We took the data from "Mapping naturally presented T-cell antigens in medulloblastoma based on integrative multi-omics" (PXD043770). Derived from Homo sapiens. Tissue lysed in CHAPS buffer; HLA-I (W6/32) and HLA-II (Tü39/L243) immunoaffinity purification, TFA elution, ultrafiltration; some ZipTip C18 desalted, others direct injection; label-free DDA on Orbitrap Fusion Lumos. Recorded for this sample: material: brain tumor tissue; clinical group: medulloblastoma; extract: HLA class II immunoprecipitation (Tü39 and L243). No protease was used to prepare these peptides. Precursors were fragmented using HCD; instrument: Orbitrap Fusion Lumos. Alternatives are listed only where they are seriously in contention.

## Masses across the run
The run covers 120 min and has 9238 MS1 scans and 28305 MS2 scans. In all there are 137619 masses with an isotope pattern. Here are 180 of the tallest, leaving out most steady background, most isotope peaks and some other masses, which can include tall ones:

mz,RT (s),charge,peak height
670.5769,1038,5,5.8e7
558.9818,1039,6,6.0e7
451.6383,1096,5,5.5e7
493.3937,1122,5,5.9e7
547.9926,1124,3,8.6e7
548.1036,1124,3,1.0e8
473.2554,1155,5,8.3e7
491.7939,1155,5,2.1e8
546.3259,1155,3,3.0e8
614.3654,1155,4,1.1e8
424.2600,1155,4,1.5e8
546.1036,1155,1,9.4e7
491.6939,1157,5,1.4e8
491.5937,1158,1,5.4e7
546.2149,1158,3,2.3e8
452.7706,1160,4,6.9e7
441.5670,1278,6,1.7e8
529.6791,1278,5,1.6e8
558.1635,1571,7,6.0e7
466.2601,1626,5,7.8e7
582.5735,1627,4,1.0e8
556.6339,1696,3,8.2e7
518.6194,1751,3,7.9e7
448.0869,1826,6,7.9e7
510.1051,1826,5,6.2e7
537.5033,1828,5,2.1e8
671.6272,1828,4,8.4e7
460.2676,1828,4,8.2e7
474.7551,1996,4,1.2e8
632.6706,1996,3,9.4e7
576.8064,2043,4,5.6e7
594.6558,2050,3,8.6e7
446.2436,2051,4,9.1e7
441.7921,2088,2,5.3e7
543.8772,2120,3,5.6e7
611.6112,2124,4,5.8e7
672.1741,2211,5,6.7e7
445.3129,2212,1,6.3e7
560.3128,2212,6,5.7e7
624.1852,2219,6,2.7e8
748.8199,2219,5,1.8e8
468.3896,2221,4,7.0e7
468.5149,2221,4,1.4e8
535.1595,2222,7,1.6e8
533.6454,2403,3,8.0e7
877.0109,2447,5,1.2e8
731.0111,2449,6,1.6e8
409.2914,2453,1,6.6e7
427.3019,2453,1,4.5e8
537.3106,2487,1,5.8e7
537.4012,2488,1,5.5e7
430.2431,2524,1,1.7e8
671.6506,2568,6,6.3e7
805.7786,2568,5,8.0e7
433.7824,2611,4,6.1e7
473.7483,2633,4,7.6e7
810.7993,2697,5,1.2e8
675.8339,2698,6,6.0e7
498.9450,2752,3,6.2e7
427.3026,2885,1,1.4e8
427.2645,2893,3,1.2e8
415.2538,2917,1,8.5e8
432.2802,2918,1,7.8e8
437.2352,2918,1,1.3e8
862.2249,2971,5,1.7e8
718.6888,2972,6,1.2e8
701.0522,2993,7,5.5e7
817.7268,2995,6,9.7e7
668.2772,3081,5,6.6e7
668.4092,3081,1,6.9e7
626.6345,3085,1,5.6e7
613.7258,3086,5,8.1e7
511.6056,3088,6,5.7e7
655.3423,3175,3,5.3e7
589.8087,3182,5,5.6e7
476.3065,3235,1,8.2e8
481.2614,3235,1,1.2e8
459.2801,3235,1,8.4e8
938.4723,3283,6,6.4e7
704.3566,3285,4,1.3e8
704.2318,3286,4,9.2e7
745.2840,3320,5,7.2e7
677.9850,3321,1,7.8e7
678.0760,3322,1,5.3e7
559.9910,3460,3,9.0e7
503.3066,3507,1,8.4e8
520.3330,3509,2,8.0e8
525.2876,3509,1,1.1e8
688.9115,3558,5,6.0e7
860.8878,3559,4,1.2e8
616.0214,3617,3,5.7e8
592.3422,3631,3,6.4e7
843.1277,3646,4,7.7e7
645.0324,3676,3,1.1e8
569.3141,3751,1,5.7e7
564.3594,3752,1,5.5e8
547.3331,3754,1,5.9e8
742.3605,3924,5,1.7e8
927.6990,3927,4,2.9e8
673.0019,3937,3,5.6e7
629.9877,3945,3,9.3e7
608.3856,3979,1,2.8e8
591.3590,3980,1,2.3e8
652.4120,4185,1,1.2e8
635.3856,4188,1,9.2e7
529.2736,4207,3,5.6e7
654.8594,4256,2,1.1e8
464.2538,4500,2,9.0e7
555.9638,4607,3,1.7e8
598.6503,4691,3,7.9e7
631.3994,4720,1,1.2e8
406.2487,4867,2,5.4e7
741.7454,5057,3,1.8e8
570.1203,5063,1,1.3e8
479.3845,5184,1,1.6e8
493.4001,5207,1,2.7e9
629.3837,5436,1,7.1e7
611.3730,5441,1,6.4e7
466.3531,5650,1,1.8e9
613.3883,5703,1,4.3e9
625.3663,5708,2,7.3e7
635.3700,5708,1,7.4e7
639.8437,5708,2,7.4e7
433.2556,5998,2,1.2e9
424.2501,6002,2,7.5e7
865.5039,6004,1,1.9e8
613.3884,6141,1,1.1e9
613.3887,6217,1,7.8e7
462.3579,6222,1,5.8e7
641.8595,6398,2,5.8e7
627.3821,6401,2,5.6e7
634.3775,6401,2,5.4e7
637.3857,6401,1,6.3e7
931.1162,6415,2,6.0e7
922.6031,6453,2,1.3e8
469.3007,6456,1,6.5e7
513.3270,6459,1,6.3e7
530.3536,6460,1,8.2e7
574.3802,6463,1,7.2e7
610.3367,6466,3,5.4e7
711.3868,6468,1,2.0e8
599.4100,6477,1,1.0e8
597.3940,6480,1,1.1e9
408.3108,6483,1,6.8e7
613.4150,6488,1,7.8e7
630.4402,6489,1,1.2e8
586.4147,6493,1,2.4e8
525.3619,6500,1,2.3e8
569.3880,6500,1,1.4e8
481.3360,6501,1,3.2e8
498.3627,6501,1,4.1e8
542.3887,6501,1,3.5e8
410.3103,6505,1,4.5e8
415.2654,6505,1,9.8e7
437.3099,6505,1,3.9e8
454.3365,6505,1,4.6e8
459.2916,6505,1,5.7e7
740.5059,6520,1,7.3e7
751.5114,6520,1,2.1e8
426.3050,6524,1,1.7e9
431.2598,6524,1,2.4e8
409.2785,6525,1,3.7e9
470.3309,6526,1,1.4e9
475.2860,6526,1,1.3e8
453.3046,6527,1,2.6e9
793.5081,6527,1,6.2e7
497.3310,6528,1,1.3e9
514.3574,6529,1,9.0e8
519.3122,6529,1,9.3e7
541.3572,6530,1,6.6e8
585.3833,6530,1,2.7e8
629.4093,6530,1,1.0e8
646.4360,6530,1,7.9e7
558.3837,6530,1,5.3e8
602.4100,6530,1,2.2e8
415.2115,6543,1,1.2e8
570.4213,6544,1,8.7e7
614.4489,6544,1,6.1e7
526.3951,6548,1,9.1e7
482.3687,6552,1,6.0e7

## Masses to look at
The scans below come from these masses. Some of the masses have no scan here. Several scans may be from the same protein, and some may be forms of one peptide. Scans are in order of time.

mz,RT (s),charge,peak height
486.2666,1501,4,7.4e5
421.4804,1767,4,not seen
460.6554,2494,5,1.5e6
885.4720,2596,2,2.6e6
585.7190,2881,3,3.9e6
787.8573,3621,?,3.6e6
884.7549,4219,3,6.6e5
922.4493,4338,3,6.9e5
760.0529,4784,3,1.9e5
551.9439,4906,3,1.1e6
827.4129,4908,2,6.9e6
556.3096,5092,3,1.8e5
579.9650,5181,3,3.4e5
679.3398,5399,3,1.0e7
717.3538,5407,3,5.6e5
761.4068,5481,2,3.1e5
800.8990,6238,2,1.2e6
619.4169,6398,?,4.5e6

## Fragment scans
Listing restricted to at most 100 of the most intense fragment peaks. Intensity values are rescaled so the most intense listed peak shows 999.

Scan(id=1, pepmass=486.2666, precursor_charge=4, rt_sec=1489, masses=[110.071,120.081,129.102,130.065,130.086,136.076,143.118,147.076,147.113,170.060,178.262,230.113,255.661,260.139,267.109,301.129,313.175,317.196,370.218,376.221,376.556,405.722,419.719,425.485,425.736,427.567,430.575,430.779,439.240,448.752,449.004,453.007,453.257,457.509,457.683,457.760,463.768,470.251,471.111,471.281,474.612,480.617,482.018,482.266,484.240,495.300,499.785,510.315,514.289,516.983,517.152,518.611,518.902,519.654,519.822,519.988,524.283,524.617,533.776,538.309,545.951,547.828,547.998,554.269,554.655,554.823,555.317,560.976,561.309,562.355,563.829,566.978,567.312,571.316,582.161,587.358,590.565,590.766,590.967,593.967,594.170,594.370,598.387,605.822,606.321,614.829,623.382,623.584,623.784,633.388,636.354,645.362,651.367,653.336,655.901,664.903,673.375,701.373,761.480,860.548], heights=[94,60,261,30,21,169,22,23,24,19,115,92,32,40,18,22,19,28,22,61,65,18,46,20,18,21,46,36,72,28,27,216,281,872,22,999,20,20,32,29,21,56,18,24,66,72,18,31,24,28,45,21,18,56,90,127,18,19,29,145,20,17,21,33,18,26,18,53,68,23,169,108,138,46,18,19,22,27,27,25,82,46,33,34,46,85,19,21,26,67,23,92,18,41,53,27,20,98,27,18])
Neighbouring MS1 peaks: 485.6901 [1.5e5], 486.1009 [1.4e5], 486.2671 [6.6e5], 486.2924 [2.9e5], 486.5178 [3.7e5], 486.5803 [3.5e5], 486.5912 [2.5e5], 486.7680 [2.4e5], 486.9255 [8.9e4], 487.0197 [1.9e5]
Candidates:
1. DPRGAGVYHEVKAMRKK | high, 99%
Protein: Cartilage intermediate layer protein 2 (CILP2, Q8IUL8)
Fragment ions: y1 +K = 147.113, y4 +MRK = 562.355, y5 +A = 633.388, y5++ = 317.196, y6 +K = 761.480, y7 +V = 860.548, y7++ = 430.779, y8++ +E = 495.300, y9++ +H = 563.829, y9+++ = 376.221, y10++ +Y = 645.362, y10+++ = 430.575, y16++++ = 457.509, b6 = 554.269, b7 +V = 653.336, y1-H2O = 129.102, y1-NH3 = 130.086, y9-H2O++ = 554.823, y9-NH3++ = 555.317, y10-H2O++ = 636.354, imm(H) = 110.071, imm(Y) = 136.076, y9+++ isotope = 376.556, y16++++ isotope = 457.760

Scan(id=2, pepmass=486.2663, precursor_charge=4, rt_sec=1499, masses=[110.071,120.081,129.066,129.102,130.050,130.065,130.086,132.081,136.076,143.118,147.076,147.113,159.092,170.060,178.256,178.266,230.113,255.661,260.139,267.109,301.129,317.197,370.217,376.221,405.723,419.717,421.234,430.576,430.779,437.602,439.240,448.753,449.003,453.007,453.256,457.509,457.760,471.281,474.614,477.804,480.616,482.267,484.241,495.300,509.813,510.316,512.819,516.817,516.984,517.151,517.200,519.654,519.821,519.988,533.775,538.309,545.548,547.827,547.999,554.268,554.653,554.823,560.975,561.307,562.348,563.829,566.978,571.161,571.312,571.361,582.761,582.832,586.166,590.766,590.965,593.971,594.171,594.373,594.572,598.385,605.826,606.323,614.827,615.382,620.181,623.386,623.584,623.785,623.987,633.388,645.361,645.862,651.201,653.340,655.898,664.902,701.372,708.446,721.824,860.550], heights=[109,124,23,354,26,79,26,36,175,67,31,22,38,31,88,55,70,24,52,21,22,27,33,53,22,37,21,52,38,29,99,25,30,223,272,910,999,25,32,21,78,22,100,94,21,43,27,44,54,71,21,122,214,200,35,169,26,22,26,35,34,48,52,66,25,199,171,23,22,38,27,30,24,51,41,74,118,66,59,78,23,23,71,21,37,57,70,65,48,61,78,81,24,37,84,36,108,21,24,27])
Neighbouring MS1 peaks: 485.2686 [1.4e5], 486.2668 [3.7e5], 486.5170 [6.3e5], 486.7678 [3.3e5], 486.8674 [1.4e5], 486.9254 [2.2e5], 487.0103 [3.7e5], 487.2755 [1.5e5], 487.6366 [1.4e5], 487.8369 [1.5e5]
Same precursor as scan 1 and at about the same time. The peaks in common include scan 1's y7, y7++, y8++, y9++, y9+++, y10++, y10+++ and y16++++.
Candidates:
1. DPRGAGVYHEVKAMRKK | fairly high, 90%
Protein: Cartilage intermediate layer protein 2 (CILP2, Q8IUL8)
Fragment ions: y1 +K = 147.113, y4 +MRK = 562.348, y5 +A = 633.388, y5++ = 317.197, y7 +VK = 860.550, y7++ = 430.779, y8++ +E = 495.300, y9++ +H = 563.829, y9+++ = 376.221, y10++ +Y = 645.361, y10+++ = 430.576, y16++++ = 457.509, b6 = 554.268, b7 +V = 653.340, y1-H2O = 129.102, y1-NH3 = 130.086, y9-H2O++ = 554.823, imm(H) = 110.071, imm(Y) = 136.076, y16++++ isotope = 457.760, y10++ isotope = 645.862

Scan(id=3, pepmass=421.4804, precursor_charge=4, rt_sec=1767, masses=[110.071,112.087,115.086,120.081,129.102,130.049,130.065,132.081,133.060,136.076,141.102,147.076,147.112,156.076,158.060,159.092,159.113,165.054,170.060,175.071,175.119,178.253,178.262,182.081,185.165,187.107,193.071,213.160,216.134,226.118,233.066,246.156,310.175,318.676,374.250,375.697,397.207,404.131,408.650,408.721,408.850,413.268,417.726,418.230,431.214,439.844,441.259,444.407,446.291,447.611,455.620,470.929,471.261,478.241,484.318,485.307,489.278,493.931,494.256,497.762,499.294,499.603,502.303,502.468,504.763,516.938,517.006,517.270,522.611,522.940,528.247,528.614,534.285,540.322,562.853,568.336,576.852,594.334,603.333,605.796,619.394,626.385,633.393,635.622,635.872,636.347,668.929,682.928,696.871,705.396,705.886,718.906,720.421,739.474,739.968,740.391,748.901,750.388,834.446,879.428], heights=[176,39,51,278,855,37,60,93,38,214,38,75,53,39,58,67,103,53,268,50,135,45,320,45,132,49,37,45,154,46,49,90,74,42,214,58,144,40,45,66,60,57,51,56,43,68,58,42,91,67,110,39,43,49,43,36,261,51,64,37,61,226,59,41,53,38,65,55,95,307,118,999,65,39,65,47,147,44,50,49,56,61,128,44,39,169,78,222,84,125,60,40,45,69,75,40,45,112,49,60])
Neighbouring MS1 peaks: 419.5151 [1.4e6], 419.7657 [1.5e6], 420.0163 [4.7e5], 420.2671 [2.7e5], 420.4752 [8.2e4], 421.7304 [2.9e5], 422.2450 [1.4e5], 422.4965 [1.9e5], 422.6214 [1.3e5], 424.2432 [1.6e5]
Candidates:
1. VSSFRVKENFDKAR | high, 99%
Protein: Retinol-binding protein 4 (RBP4, P02753)
Fragment ions: y1 +R = 175.119, y2 +A = 246.156, y3 +K = 374.250, y4 +D = 489.278, y5 +F = 636.347, y5++ = 318.676, y6 +N = 750.388, y6++ = 375.697, y7 +E = 879.428, y12++ = 748.901, y12+++ = 499.603, y13+++ +S = 528.614, b2 +VS = 187.107, y7-H2O++ = 431.214, y11-NH3++ = 696.871, y12-NH3++ = 740.391, a2 = 159.113, int(SSFR) = 478.241, imm(R-NH3) = 112.087, imm(F) = 120.081

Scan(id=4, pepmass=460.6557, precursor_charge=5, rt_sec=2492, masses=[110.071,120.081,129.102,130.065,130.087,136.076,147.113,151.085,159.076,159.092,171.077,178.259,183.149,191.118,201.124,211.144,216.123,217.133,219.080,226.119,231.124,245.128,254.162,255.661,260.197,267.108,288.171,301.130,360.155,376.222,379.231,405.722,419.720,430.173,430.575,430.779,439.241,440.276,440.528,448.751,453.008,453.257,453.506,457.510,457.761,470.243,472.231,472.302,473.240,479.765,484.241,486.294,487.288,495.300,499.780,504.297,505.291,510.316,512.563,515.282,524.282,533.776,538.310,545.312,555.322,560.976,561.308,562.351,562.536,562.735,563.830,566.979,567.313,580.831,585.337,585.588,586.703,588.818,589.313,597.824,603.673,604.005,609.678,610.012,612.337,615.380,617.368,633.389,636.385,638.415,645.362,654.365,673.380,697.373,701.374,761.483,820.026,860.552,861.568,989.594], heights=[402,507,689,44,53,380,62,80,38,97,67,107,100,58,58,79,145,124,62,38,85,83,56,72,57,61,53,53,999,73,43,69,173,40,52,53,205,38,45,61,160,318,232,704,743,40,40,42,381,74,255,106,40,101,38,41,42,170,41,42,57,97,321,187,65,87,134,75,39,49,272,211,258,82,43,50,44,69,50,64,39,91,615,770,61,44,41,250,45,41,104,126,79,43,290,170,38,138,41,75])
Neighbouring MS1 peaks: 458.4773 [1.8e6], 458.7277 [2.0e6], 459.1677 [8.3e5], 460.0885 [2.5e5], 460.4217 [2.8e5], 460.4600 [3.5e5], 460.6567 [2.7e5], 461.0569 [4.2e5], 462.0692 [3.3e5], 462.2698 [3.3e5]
Against scan 1, the neutral mass is about 357.20 Da heavier. The peaks in common include that scan's y6, y7, y7++, y8++, y9++, y9+++, y10++ and y10+++.
Candidates:
1. LPFDPRGAGVYHEVKAMRKK | high, 99%
Protein: Cartilage intermediate layer protein 2 (CILP2, Q8IUL8)
Fragment ions: y1 +K = 147.113, y4 +MRK = 562.351, y5 +A = 633.389, y6 +K = 761.483, y7 +V = 860.552, y7++ = 430.779, y8 +E = 989.594, y8++ = 495.300, y9++ +H = 563.830, y9+++ = 376.222, y10++ +Y = 645.362, y10+++ = 430.575, y16+++ = 609.678, b2 +LP = 211.144, b4 +FD = 473.240, y1-H2O = 129.102, y1-NH3 = 130.087, y8-H2O++ = 486.294, y9-NH3++ = 555.322, a2 = 183.149, int(PFD) = 360.155, int(YHE) = 430.173, int(PRGAG) = 439.241, int(PRGAGV) = 538.310, imm(H) = 110.071, imm(F) = 120.081, imm(Y) = 136.076, y16+++ isotope = 610.012

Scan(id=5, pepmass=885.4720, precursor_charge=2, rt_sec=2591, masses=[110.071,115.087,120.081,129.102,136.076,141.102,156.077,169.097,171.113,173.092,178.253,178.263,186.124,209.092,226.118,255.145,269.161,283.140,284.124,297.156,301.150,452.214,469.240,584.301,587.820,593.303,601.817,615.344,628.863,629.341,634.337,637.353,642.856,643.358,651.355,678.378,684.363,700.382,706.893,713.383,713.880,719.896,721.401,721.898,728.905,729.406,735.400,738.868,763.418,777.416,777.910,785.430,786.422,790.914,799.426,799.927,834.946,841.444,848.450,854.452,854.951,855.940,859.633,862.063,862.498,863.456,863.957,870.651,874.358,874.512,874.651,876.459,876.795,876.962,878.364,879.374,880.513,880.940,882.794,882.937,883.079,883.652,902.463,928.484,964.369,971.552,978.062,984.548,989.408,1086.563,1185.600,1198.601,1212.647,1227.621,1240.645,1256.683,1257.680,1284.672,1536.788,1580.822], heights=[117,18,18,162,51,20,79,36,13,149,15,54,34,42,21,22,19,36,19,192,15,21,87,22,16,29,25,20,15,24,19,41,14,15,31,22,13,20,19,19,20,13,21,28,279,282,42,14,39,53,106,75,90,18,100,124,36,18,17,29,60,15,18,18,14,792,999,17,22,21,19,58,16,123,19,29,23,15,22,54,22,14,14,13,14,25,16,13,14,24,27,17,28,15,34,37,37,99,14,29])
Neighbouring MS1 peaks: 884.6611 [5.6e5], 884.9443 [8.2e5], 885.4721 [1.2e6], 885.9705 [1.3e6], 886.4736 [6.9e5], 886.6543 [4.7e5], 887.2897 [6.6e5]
Candidates: none found

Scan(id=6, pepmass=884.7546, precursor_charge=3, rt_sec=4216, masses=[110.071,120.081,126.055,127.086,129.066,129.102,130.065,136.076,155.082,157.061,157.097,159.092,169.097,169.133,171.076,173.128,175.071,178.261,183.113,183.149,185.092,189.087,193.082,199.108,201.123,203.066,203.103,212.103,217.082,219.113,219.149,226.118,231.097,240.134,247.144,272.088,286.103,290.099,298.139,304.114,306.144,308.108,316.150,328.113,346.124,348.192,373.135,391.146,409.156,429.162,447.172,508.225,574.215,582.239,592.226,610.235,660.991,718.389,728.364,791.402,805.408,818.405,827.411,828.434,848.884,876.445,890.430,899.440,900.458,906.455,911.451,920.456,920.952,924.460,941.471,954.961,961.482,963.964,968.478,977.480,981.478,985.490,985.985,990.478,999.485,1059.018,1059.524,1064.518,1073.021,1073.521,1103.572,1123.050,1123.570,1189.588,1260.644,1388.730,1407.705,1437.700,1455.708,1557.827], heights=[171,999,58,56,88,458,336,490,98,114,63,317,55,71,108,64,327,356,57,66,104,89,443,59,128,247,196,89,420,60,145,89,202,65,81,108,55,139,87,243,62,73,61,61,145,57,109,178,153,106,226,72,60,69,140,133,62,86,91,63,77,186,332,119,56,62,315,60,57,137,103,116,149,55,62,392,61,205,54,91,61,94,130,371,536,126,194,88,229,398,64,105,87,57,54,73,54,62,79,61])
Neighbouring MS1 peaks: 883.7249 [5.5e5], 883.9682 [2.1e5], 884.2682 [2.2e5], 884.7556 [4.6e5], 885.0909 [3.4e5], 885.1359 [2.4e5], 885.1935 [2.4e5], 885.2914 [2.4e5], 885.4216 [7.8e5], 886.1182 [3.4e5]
Candidates:
1. TEDTYKPRIYTSPTWSAFVTDSS | high, 99%
Protein: Galectin-3-binding protein (LGALS3BP, Q08380)
Fragment ions: y2 +SS = 193.082, y3 +D = 308.108, y4 +T = 409.156, y5 +V = 508.225, b2 +TE = 231.097, b3 +D = 346.124, b4 +T = 447.172, b5 +Y = 610.235, b12 = 1455.708, b12++ = 728.364, b14++ +PT = 827.411, b15++ +W = 920.456, b16++ +S = 963.964, b17++ +A = 999.485, b18++ +F = 1073.021, y2-H2O = 175.071, y3-H2O = 290.099, y4-H2O = 391.146, b3-H2O = 328.113, b4-H2O = 429.162, b5-H2O = 592.226, b12-H2O = 1437.700, b14-H2O++ = 818.405, b15-H2O++ = 911.451, b16-H2O++ = 954.961, b17-H2O++ = 990.478, a2 = 203.103, a5 = 582.239, int(SP-CO) = 157.097, int(TS-H2O) = 171.076, int(VT-CO) = 173.128, int(VT-H2O) = 183.113, int(SP) = 185.092, int(TS) = 189.087, int(PT) = 199.108, int(VT) = 201.123, int(DS) = 203.066, int(DT) = 217.082, int(AF) = 219.113, int(FV-CO) = 219.149, int(FV) = 247.144, int(TDS-H2O) = 286.103, int(VTD-H2O) = 298.139, int(TDS) = 304.114, int(SAF) = 306.144, int(VTD) = 316.150, int(FVT) = 348.192, int(PRIYTS) = 718.389, imm(F) = 120.081, imm(Y) = 136.076, imm(W) = 159.092, b15++ isotope = 920.952, b18++ isotope = 1073.521

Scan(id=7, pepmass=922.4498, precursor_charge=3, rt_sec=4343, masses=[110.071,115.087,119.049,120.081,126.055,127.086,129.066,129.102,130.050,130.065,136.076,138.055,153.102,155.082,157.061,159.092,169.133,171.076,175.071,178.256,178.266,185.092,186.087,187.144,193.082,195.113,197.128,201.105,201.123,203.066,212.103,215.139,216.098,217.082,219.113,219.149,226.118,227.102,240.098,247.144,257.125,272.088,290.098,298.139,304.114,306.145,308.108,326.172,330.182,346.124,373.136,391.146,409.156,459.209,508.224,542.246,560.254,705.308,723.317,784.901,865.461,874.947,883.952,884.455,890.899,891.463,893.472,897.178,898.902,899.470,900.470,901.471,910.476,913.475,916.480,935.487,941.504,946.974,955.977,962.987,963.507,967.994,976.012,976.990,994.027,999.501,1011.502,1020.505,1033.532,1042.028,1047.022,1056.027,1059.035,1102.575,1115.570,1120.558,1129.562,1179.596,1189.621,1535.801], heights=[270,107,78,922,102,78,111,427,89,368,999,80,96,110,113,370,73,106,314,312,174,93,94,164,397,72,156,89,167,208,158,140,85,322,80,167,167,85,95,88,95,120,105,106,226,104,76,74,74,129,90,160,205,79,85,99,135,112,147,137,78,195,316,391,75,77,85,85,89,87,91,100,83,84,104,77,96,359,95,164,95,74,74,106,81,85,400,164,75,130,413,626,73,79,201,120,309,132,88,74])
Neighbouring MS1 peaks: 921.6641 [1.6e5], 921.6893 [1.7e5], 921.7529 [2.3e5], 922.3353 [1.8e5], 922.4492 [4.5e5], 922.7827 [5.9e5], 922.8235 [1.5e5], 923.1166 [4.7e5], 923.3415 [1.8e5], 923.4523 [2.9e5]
Against scan 6, this peptide measures about 113.09 Da heavier. Recurring here: that scan's y2, y3, y4 and y5. Shifted by that mass, divided by the ion's charge: that scan's b3 to 459.209 (b4 here), b4 to 560.254 (b5 here), b5 to 723.317 (b6 here), b12++ to 784.901 (b13++ here), b14++ to 883.952 (b15++ here).
Candidates:
1. LTEDTYKPRIYTSPTWSAFVTDSS | high, 99%
Protein: Galectin-3-binding protein (LGALS3BP, Q08380)
Fragment ions: y2 +SS = 193.082, y3 +D = 308.108, y4 +T = 409.156, y5 +V = 508.224, b2 +LT = 215.139, b4 +ED = 459.209, b5 +T = 560.254, b6 +Y = 723.317, b13++ = 784.901, b15++ +PT = 883.952, b16++ +W = 976.990, b17++ +S = 1020.505, b18++ +A = 1056.027, b19++ +F = 1129.562, y2-H2O = 175.071, y3-H2O = 290.098, y4-H2O = 391.146, b2-H2O = 197.128, b3-H2O = 326.172, b5-H2O = 542.246, b6-H2O = 705.308, b15-H2O++ = 874.947, b16-H2O++ = 967.994, b17-H2O++ = 1011.502, b18-H2O++ = 1047.022, b19-H2O++ = 1120.558, a2 = 187.144, int(SP) = 185.092, int(VT) = 201.123, int(DS) = 203.066, int(DT) = 217.082, int(AF) = 219.113, int(FV-CO) = 219.149, int(FV) = 247.144, int(TDS) = 304.114, int(SAF) = 306.145, int(TED) = 346.124, imm(F) = 120.081, imm(Y) = 136.076, imm(W) = 159.092, b15++ isotope = 884.455

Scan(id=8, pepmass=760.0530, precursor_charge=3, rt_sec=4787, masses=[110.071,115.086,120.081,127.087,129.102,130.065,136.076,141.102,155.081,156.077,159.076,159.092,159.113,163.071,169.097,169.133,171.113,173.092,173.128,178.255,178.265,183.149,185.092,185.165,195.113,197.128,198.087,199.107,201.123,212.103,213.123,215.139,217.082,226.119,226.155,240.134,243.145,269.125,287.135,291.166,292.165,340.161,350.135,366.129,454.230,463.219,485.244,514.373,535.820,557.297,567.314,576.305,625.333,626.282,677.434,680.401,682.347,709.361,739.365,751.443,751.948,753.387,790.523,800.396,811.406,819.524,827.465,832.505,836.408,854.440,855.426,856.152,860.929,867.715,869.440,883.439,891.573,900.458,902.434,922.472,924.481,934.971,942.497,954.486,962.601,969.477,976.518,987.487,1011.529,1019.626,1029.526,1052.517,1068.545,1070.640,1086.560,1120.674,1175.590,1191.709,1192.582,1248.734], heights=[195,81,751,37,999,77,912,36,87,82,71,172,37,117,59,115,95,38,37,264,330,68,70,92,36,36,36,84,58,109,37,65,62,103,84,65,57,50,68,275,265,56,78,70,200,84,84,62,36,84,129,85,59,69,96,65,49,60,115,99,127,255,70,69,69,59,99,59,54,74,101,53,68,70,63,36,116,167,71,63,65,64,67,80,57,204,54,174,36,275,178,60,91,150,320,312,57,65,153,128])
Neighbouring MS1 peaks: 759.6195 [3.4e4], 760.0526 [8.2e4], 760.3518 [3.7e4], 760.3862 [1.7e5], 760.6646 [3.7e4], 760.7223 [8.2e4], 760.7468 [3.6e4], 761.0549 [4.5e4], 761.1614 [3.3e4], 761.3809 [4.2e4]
Candidates:
1. KNGPVEGAFSVYSDFLLYKSG | high, 99%
Protein: Cathepsin B (CTSB, P07858)
Fragment ions: y2 +SG = 163.071, y3 +K = 291.166, y4 +Y = 454.230, y5 +L = 567.314, y6 +L = 680.401, y7 +F = 827.465, y8 +D = 942.497, y9 +S = 1029.526, y10 +Y = 1192.582, b2 +KN = 243.145, b6 = 625.333, b7 +G = 682.347, b8 +A = 753.387, b9 +F = 900.458, b10 +S = 987.487, b11 +V = 1086.560, y8-H2O = 924.481, b2-NH3 = 226.119, b5-NH3++ = 240.134, b9-NH3 = 883.439, b10-H2O = 969.477, b10-H2O++ = 485.244, b11-H2O = 1068.545, int(NGP) = 269.125, int(SDF) = 350.135, int(YSD) = 366.129, int(SDFL) = 463.219, imm(F) = 120.081, imm(Y) = 136.076

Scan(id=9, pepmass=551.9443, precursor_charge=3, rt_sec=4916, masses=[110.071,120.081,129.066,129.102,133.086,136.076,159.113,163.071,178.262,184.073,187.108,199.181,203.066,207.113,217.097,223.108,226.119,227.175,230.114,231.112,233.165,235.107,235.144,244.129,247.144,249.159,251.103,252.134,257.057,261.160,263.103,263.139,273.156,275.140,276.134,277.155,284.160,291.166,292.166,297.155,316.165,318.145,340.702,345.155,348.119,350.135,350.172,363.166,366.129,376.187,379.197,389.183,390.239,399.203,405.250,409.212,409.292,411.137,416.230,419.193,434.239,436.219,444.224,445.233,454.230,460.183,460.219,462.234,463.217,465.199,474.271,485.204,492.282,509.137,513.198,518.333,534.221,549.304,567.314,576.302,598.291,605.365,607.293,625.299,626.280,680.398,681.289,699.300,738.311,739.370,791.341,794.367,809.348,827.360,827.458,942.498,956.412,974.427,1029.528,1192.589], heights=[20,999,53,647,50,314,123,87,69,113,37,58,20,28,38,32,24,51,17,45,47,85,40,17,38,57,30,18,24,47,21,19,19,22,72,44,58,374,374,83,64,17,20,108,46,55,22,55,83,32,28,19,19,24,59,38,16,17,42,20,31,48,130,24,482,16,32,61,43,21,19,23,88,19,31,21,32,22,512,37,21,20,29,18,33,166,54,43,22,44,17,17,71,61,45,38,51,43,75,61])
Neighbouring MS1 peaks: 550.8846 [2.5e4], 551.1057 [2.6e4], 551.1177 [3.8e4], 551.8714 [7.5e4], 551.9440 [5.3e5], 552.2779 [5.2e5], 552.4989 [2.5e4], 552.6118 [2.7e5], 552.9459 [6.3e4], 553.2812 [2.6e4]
Compared with scan 8, the neutral mass is about 624.33 Da lighter. Recurring here: that scan's y2, y3, y4, y5, y6, y8, y9 and y10. Shifted by that mass: scan 8's b8 to 129.066 (b2 here), b9 to 276.134 (b3 here), b10 to 363.166 (b4 here), b11 to 462.234 (b5 here).
Candidates:
1. GAFSVYSDFLLYKSG | high, 99%
Protein: Cathepsin B (CTSB, P07858)
Fragment ions: y2 +SG = 163.071, y3 +K = 291.166, y4 +Y = 454.230, y5 +L = 567.314, y5++ = 284.160, y6 +L = 680.398, y6++ = 340.702, y8 +DF = 942.498, y9 +S = 1029.528, y10 +Y = 1192.589, b2 +GA = 129.066, b3 +F = 276.134, b4 +S = 363.166, b5 +V = 462.234, b6 +Y = 625.299, b8 +SD = 827.360, b9 +F = 974.427, y3-H2O = 273.156, y4-H2O = 436.219, y5-H2O = 549.304, b4-H2O = 345.155, b5-H2O = 444.224, b6-H2O = 607.293, b8-H2O = 809.348, b9-H2O = 956.412, a5 = 434.239, int(SV-CO) = 159.113, int(SV) = 187.108, int(LL-CO) = 199.181, int(SD) = 203.066, int(FS-CO) = 207.113, int(FS-H2O) = 217.097, int(YS-CO) = 223.108, int(LL) = 227.175, int(FL-CO) = 233.165, int(FS) = 235.107, int(VY-CO) = 235.144, int(LY-CO) = 249.159, int(YS) = 251.103, int(FL) = 261.160, int(DF) = 263.103, int(VY) = 263.139, int(LY) = 277.155, int(YK) = 292.166, int(YSD-H2O) = 348.119, int(SDF) = 350.135, int(SVY) = 350.172, int(YSD) = 366.129, int(DFL) = 376.187, int(YKS) = 379.197, int(LLY) = 390.239, int(LYK) = 405.250, int(SDFL) = 463.217, int(VYSD) = 465.199, int(LYKS) = 492.282, int(YSDF) = 513.198, int(LLYK) = 518.333, imm(F) = 120.081, imm(Y) = 136.076

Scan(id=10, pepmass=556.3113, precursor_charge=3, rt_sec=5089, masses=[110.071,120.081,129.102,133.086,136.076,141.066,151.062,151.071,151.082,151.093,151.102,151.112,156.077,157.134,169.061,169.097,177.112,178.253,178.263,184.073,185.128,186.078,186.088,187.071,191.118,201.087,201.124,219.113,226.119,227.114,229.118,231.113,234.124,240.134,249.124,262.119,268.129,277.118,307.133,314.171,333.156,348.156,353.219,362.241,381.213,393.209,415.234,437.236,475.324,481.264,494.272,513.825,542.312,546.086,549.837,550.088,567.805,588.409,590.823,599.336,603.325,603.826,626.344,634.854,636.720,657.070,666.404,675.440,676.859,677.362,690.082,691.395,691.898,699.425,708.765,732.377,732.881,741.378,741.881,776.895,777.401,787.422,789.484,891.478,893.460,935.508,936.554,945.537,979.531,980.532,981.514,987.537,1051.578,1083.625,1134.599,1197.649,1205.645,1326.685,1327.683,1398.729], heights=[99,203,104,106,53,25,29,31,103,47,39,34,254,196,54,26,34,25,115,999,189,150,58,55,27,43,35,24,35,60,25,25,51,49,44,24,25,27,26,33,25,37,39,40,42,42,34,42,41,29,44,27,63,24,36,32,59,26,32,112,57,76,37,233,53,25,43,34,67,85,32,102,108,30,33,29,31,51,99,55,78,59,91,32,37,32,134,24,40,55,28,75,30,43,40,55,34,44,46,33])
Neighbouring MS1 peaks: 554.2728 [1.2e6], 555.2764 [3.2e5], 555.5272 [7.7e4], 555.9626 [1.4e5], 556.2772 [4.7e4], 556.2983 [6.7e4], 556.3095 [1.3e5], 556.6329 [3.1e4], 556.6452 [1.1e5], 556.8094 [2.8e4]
Candidates:
1. EGVLANFFNSLLSKK | high, 99%
Protein: Cytoplasmic dynein 1 light intermediate chain 1 (DYNC1LI1, Q9Y6G9)
Fragment ions: y3 +SKK = 362.241, y4 +L = 475.324, y5 +L = 588.409, y6 +S = 675.440, y7 +N = 789.484, y8 +F = 936.554, y9 +F = 1083.625, y9++ = 542.312, y10++ +N = 599.336, y11++ +A = 634.854, y12++ +L = 691.395, b2 +EG = 187.071, y1-H2O = 129.102, y10-NH3++ = 590.823, y11-NH3++ = 626.344, b2-H2O = 169.061, b3-H2O = 268.129, b4-H2O = 381.213, int(ANF) = 333.156, imm(F) = 120.081, y12++ isotope = 691.898
Probable second peptide in the scan: LAEFAFSLYRQLAH/3 at m/z 555.96, with y1 = 156.077, b2 = 185.128, y2 = 227.114, b3 = 314.171, y6 = 787.422, y8 = 987.537, y9 = 1134.599, y10 = 1205.645, b11 = 1326.685

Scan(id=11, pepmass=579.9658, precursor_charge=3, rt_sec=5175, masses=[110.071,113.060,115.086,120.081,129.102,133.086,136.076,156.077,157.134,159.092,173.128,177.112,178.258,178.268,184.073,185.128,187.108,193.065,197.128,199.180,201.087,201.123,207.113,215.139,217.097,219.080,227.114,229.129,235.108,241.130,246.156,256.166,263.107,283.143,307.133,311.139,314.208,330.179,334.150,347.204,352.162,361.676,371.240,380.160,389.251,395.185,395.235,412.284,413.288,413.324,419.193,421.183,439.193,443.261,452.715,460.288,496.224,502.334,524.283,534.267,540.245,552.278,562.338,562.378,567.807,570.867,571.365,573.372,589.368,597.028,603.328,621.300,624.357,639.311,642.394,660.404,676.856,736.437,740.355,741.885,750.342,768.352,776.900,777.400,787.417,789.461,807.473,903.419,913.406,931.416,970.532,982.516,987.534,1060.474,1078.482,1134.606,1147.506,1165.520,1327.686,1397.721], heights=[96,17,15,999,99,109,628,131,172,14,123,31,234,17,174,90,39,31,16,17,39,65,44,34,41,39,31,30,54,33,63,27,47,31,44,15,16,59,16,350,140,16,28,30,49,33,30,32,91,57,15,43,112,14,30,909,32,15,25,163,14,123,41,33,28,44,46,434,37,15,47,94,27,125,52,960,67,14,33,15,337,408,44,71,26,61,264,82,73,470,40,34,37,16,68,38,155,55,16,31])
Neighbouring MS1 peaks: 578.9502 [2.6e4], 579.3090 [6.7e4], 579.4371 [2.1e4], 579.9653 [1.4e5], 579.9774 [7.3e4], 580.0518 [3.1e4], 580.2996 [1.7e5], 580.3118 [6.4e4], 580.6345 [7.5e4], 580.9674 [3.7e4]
Candidates:
1. DVHSLSEYFSLLTRA | high, 99%
Protein: Beta-1,3-N-acetylglucosaminyltransferase lunatic fringe (LFNG, Q8NES3)
Fragment ions: y2 +RA = 246.156, y3 +T = 347.204, y4 +L = 460.288, y5 +L = 573.372, y6 +S = 660.404, y7 +F = 807.473, y8 +Y = 970.532, b3 +DVH = 352.162, b4 +S = 439.193, b5 +L = 552.278, b6 +S = 639.311, b7 +E = 768.352, b8 +Y = 931.416, b9 +F = 1078.482, b10 +S = 1165.520, y2-NH3 = 229.129, y3-NH3 = 330.179, y4-NH3 = 443.261, y6-H2O = 642.394, y7-H2O = 789.461, y7-H2O++ = 395.235, b3-H2O = 334.150, b4-H2O = 421.183, b5-H2O = 534.267, b6-H2O = 621.300, b7-H2O = 750.342, b8-H2O = 913.406, b9-H2O = 1060.474, b10-H2O = 1147.506, a2 = 187.108, a5 = 524.283, a7 = 740.355, a8 = 903.419, int(SL-CO) = 173.128, int(LT-H2O) = 197.128, int(SL) = 201.123, int(FS-CO) = 207.113, int(LT) = 215.139, int(FS-H2O) = 217.097, int(FS) = 235.108, int(YF-CO) = 283.143, int(YF) = 311.139, int(SLL) = 314.208, int(LTR) = 371.240, imm(H) = 110.071, imm(F) = 120.081, imm(Y) = 136.076

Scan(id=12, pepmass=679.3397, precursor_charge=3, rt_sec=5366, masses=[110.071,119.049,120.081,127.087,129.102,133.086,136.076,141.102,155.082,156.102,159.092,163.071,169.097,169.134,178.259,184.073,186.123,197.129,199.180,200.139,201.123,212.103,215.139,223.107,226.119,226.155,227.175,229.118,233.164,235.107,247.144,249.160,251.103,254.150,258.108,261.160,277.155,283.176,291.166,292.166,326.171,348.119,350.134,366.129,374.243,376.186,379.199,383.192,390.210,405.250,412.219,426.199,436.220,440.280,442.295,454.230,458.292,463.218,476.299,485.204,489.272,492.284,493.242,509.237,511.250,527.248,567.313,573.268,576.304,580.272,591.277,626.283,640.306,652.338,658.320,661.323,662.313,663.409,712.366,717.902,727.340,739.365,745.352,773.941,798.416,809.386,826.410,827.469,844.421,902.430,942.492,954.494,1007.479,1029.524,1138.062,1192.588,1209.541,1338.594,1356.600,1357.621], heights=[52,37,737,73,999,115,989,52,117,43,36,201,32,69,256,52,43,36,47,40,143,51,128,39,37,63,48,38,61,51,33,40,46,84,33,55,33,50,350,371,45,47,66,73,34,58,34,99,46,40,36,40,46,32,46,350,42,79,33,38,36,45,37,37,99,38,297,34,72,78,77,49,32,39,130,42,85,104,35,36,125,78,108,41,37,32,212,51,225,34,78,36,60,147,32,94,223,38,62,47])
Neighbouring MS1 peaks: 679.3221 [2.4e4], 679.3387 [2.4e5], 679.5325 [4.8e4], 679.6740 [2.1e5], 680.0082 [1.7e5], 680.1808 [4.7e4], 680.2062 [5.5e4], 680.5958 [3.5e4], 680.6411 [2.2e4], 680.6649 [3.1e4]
Compared with scan 8, this peptide measures about 242.14 Da lighter. Shared peaks include that scan's y2, y3, y4, y5, y7, y8, y9 and y10. Shifted by that mass: scan 8's b6 to 383.192 (b4 here), b8 to 511.250 (b6 here), b9 to 658.320 (b7 here), b10 to 745.352 (b8 here), b11 to 844.421 (b9 here).
Candidates:
1. GPVEGAFSVYSDFLLYKSG | high, 99%
Protein: Cathepsin B (CTSB, P07858)
Fragment ions: y2 +SG = 163.071, y3 +K = 291.166, y4 +Y = 454.230, y5 +L = 567.313, y7 +FL = 827.469, y8 +D = 942.492, y9 +S = 1029.524, y10 +Y = 1192.588, b2 +GP = 155.082, b3 +V = 254.150, b4 +E = 383.192, b6 +GA = 511.250, b7 +F = 658.320, b8 +S = 745.352, b9 +V = 844.421, b10 +Y = 1007.479, b12 +SD = 1209.541, b13 +F = 1356.600, y4-H2O = 436.220, b6-H2O = 493.242, b7-H2O = 640.306, b8-H2O = 727.340, b9-H2O = 826.410, b13-H2O = 1338.594, a2 = 127.087, a3 = 226.155, int(PV-CO) = 169.134, int(PV) = 197.129, int(LL-CO) = 199.180, int(VE-CO) = 201.123, int(YS-CO) = 223.107, int(LL) = 227.175, int(VE) = 229.118, int(FL-CO) = 233.164, int(FS) = 235.107, int(LY-CO) = 249.160, int(YS) = 251.103, int(EGA) = 258.108, int(FL) = 261.160, int(LY) = 277.155, int(YK) = 292.166, int(PVE) = 326.171, int(YSD-H2O) = 348.119, int(SDF) = 350.134, int(YSD) = 366.129, int(FLL) = 374.243, int(DFL) = 376.186, int(YKS) = 379.199, int(LYK) = 405.250, int(SDFL) = 463.218, int(DFLL) = 489.272, int(LYKS) = 492.284, imm(F) = 120.081, imm(Y) = 136.076

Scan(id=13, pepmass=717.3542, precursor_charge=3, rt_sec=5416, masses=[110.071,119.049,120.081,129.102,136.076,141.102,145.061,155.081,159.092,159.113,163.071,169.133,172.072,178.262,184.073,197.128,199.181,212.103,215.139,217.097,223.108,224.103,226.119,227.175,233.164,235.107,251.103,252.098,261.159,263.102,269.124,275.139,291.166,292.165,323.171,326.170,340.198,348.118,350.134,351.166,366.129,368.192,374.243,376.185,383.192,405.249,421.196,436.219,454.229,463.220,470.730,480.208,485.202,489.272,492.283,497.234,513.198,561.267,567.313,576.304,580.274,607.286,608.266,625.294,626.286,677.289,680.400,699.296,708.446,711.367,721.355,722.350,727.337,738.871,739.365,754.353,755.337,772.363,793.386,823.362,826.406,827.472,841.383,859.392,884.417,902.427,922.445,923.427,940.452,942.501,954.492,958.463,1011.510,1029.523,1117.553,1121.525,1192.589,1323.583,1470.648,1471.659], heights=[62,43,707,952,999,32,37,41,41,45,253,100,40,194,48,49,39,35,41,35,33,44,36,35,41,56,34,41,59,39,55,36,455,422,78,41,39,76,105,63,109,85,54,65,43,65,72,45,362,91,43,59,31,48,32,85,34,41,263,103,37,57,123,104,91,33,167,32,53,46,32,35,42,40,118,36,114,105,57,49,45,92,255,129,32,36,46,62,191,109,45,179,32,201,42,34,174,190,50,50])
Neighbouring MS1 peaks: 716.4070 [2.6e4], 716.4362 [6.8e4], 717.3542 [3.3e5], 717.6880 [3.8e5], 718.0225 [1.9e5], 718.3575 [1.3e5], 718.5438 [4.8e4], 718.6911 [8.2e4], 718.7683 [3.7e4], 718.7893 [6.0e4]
Against scan 12, this peptide measures about 114.04 Da heavier. The peaks in common include scan 12's y2, y3, y4, y5, y7, y8, y9 and y10. Shifted by that mass: scan 12's b2 to 269.124 (b3 here), b3 to 368.192 (b4 here), b4 to 497.234 (b5 here), b6 to 625.294 (b7 here), b7 to 772.363 (b8 here).
Candidates:
1. NGPVEGAFSVYSDFLLYKSG | high, 99%
Protein: Cathepsin B (CTSB, P07858)
Fragment ions: y2 +SG = 163.071, y3 +K = 291.166, y4 +Y = 454.229, y5 +L = 567.313, y6 +L = 680.400, y7 +F = 827.472, y8 +D = 942.501, y9 +S = 1029.523, y10 +Y = 1192.589, b2 +NG = 172.072, b3 +P = 269.124, b4 +V = 368.192, b5 +E = 497.234, b7 +GA = 625.294, b8 +F = 772.363, b9 +S = 859.392, b10 +V = 958.463, b11 +Y = 1121.525, b13 +SD = 1323.583, b14 +F = 1470.648, y2-H2O = 145.061, y4-H2O = 436.219, y9-H2O = 1011.510, b3-NH3 = 252.098, b4-NH3 = 351.166, b5-NH3 = 480.208, b7-H2O = 607.286, b7-NH3 = 608.266, b8-H2O = 754.353, b8-NH3 = 755.337, b9-H2O = 841.383, b10-H2O = 940.452, a4 = 340.198, int(GP) = 155.081, int(PV-CO) = 169.133, int(PV) = 197.128, int(LL-CO) = 199.181, int(FS-H2O) = 217.097, int(YS-CO) = 223.108, int(LL) = 227.175, int(FL-CO) = 233.164, int(FS) = 235.107, int(YS) = 251.103, int(FL) = 261.159, int(DF) = 263.102, int(YK) = 292.165, int(PVE) = 326.170, int(YSD-H2O) = 348.118, int(SDF) = 350.134, int(YSD) = 366.129, int(FLL) = 374.243, int(DFL) = 376.185, int(GPVE) = 383.192, int(LYK) = 405.249, int(SDFL) = 463.220, int(DFLL) = 489.272, int(LYKS) = 492.283, int(YSDF) = 513.198, imm(F) = 120.081, imm(Y) = 136.076, b14 isotope = 1471.659

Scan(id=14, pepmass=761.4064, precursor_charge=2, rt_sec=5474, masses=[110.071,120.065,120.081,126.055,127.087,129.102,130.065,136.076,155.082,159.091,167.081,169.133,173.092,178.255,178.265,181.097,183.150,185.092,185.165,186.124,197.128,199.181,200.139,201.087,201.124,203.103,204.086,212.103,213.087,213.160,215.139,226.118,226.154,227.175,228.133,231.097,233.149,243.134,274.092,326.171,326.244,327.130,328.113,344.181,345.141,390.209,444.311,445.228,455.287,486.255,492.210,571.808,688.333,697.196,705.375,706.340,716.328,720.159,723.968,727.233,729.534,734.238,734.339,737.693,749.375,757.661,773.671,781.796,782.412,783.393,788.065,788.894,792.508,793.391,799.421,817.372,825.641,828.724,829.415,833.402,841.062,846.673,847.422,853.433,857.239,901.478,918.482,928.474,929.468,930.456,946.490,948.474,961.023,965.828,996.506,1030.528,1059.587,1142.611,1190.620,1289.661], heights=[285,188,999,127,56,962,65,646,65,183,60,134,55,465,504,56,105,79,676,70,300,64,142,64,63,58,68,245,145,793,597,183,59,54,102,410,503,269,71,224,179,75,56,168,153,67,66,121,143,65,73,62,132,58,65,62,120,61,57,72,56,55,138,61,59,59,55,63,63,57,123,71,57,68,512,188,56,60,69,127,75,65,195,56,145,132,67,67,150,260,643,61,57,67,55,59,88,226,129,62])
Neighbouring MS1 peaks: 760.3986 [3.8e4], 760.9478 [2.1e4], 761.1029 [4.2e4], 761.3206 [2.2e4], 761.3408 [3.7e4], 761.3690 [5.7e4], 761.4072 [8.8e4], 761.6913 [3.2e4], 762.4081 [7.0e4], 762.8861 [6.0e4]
Candidates:
1. VLLESEQFLTELT | high, 99%
Protein: Signal recognition particle 14 kDa protein (SRP14, P37108)
Fragment ions: y1 +T = 120.065, y2 +L = 233.149, b2 +VL = 213.160, b3 +L = 326.244, b4 +E = 455.287, b7 +SEQ = 799.421, b8 +F = 946.490, b11 +LTE = 1289.661, y2-H2O = 215.139, y3-H2O = 344.181, y4-H2O = 445.228, y6-H2O = 705.375, b8-H2O = 928.474, b8-NH3 = 929.468, b10-H2O = 1142.611, a2 = 185.165, int(SEQ-H2O) = 327.130, int(SEQ) = 345.141, int(SEQF) = 492.210, imm(F) = 120.081

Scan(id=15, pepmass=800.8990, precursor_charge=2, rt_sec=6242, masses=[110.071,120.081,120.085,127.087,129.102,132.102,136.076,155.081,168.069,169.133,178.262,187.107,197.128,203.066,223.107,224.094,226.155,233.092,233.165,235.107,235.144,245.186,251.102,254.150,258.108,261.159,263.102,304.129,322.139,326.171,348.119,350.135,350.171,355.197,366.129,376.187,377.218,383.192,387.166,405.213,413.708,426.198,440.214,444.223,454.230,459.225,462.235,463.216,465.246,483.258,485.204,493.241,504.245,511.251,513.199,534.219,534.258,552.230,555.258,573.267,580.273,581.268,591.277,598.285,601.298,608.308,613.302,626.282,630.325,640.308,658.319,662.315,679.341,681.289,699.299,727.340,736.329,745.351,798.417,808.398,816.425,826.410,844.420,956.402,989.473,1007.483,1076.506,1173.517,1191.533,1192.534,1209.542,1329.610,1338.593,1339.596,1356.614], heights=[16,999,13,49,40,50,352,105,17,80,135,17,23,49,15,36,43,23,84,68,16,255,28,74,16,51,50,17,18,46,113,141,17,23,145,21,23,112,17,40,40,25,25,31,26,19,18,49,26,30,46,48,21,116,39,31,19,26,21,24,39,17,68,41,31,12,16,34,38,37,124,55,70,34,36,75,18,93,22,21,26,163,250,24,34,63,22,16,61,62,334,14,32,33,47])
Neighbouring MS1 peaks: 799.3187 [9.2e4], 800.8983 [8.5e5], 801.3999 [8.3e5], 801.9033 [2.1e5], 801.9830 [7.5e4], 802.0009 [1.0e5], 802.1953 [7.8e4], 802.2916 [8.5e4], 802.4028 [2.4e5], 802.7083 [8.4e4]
Compared with scan 12, this peptide measures about 435.21 Da lighter. Recurring here: that scan's b4, b6, b7, b8, b9, b10, b12 and b13. Shifted by that mass: scan 12's y5 to 132.102 (y1 here).
Candidates:
1. GPVEGAFSVYSDFLL | high, 99%
Protein: Cathepsin B (CTSB, P07858)
Fragment ions: y1 +L = 132.102, y2 +L = 245.186, b2 +GP = 155.081, b3 +V = 254.150, b4 +E = 383.192, b5 +G = 440.214, b6 +A = 511.251, b7 +F = 658.319, b8 +S = 745.351, b9 +V = 844.420, b10 +Y = 1007.483, b12 +SD = 1209.542, b13 +F = 1356.614, b6-H2O = 493.241, b7-H2O = 640.308, b8-H2O = 727.340, b9-H2O = 826.410, b10-H2O = 989.473, b11-H2O = 1076.506, b12-H2O = 1191.533, b13-H2O = 1338.593, a2 = 127.087, a3 = 226.155, a4 = 355.197, a6 = 483.258, a7 = 630.325, a9 = 816.425, int(PV-CO) = 169.133, int(SV) = 187.107, int(PV) = 197.128, int(SD) = 203.066, int(YS-CO) = 223.107, int(YS-H2O) = 233.092, int(FL-CO) = 233.165, int(FS) = 235.107, int(YS) = 251.102, int(EGA) = 258.108, int(FL) = 261.159, int(DF) = 263.102, int(PVE) = 326.171, int(YSD-H2O) = 348.119, int(SDF) = 350.135, int(SVY) = 350.171, int(YSD) = 366.129, int(DFL) = 376.187, int(AFSV) = 405.213, int(PVEGA) = 454.230, int(SDFL) = 463.216, int(YSDF) = 513.199, int(PVEGAF) = 601.298, imm(F) = 120.081, imm(Y) = 136.076, b12-H2O isotope = 1192.534, b13-H2O isotope = 1339.596

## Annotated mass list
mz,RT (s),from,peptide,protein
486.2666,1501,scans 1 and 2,DPRGAGVYHEVKAMRKK,CILP2
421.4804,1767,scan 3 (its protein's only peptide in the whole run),VSSFRVKENFDKAR,RBP4 (rests on one peptide)
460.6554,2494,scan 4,LPFDPRGAGVYHEVKAMRKK,CILP2
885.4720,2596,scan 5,no label,-
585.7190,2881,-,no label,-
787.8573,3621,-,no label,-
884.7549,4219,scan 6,TEDTYKPRIYTSPTWSAFVTDSS,LGALS3BP
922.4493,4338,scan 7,LTEDTYKPRIYTSPTWSAFVTDSS,LGALS3BP
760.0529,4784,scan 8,KNGPVEGAFSVYSDFLLYKSG,CTSB
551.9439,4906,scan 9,GAFSVYSDFLLYKSG,CTSB
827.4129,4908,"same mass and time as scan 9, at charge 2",GAFSVYSDFLLYKSG,CTSB
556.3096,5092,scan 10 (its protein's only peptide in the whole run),EGVLANFFNSLLSKK,DYNC1LI1 (rests on one peptide)
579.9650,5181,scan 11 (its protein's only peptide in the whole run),DVHSLSEYFSLLTRA,LFNG (rests on one peptide)
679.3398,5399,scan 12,GPVEGAFSVYSDFLLYKSG,CTSB
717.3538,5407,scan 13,NGPVEGAFSVYSDFLLYKSG,CTSB
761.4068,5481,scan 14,VLLESEQFLTELT,SRP14
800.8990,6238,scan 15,GPVEGAFSVYSDFLL,CTSB
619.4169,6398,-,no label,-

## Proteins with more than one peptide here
- Scans 1, 2 and 4: 2 peptides of Cartilage intermediate layer protein 2 (CILP2, Q8IUL8). These scans cover residues 538-557 of its 1156 residues.
- Scans 6 and 7: 2 peptides of Galectin-3-binding protein (LGALS3BP, Q08380). These scans cover residues 399-422 of its 585 residues.
- Scans 8, 9, 12, 13 and 15: 5 peptides of Cathepsin B (CTSB, P07858). These scans cover residues 245-265 of its 339 residues.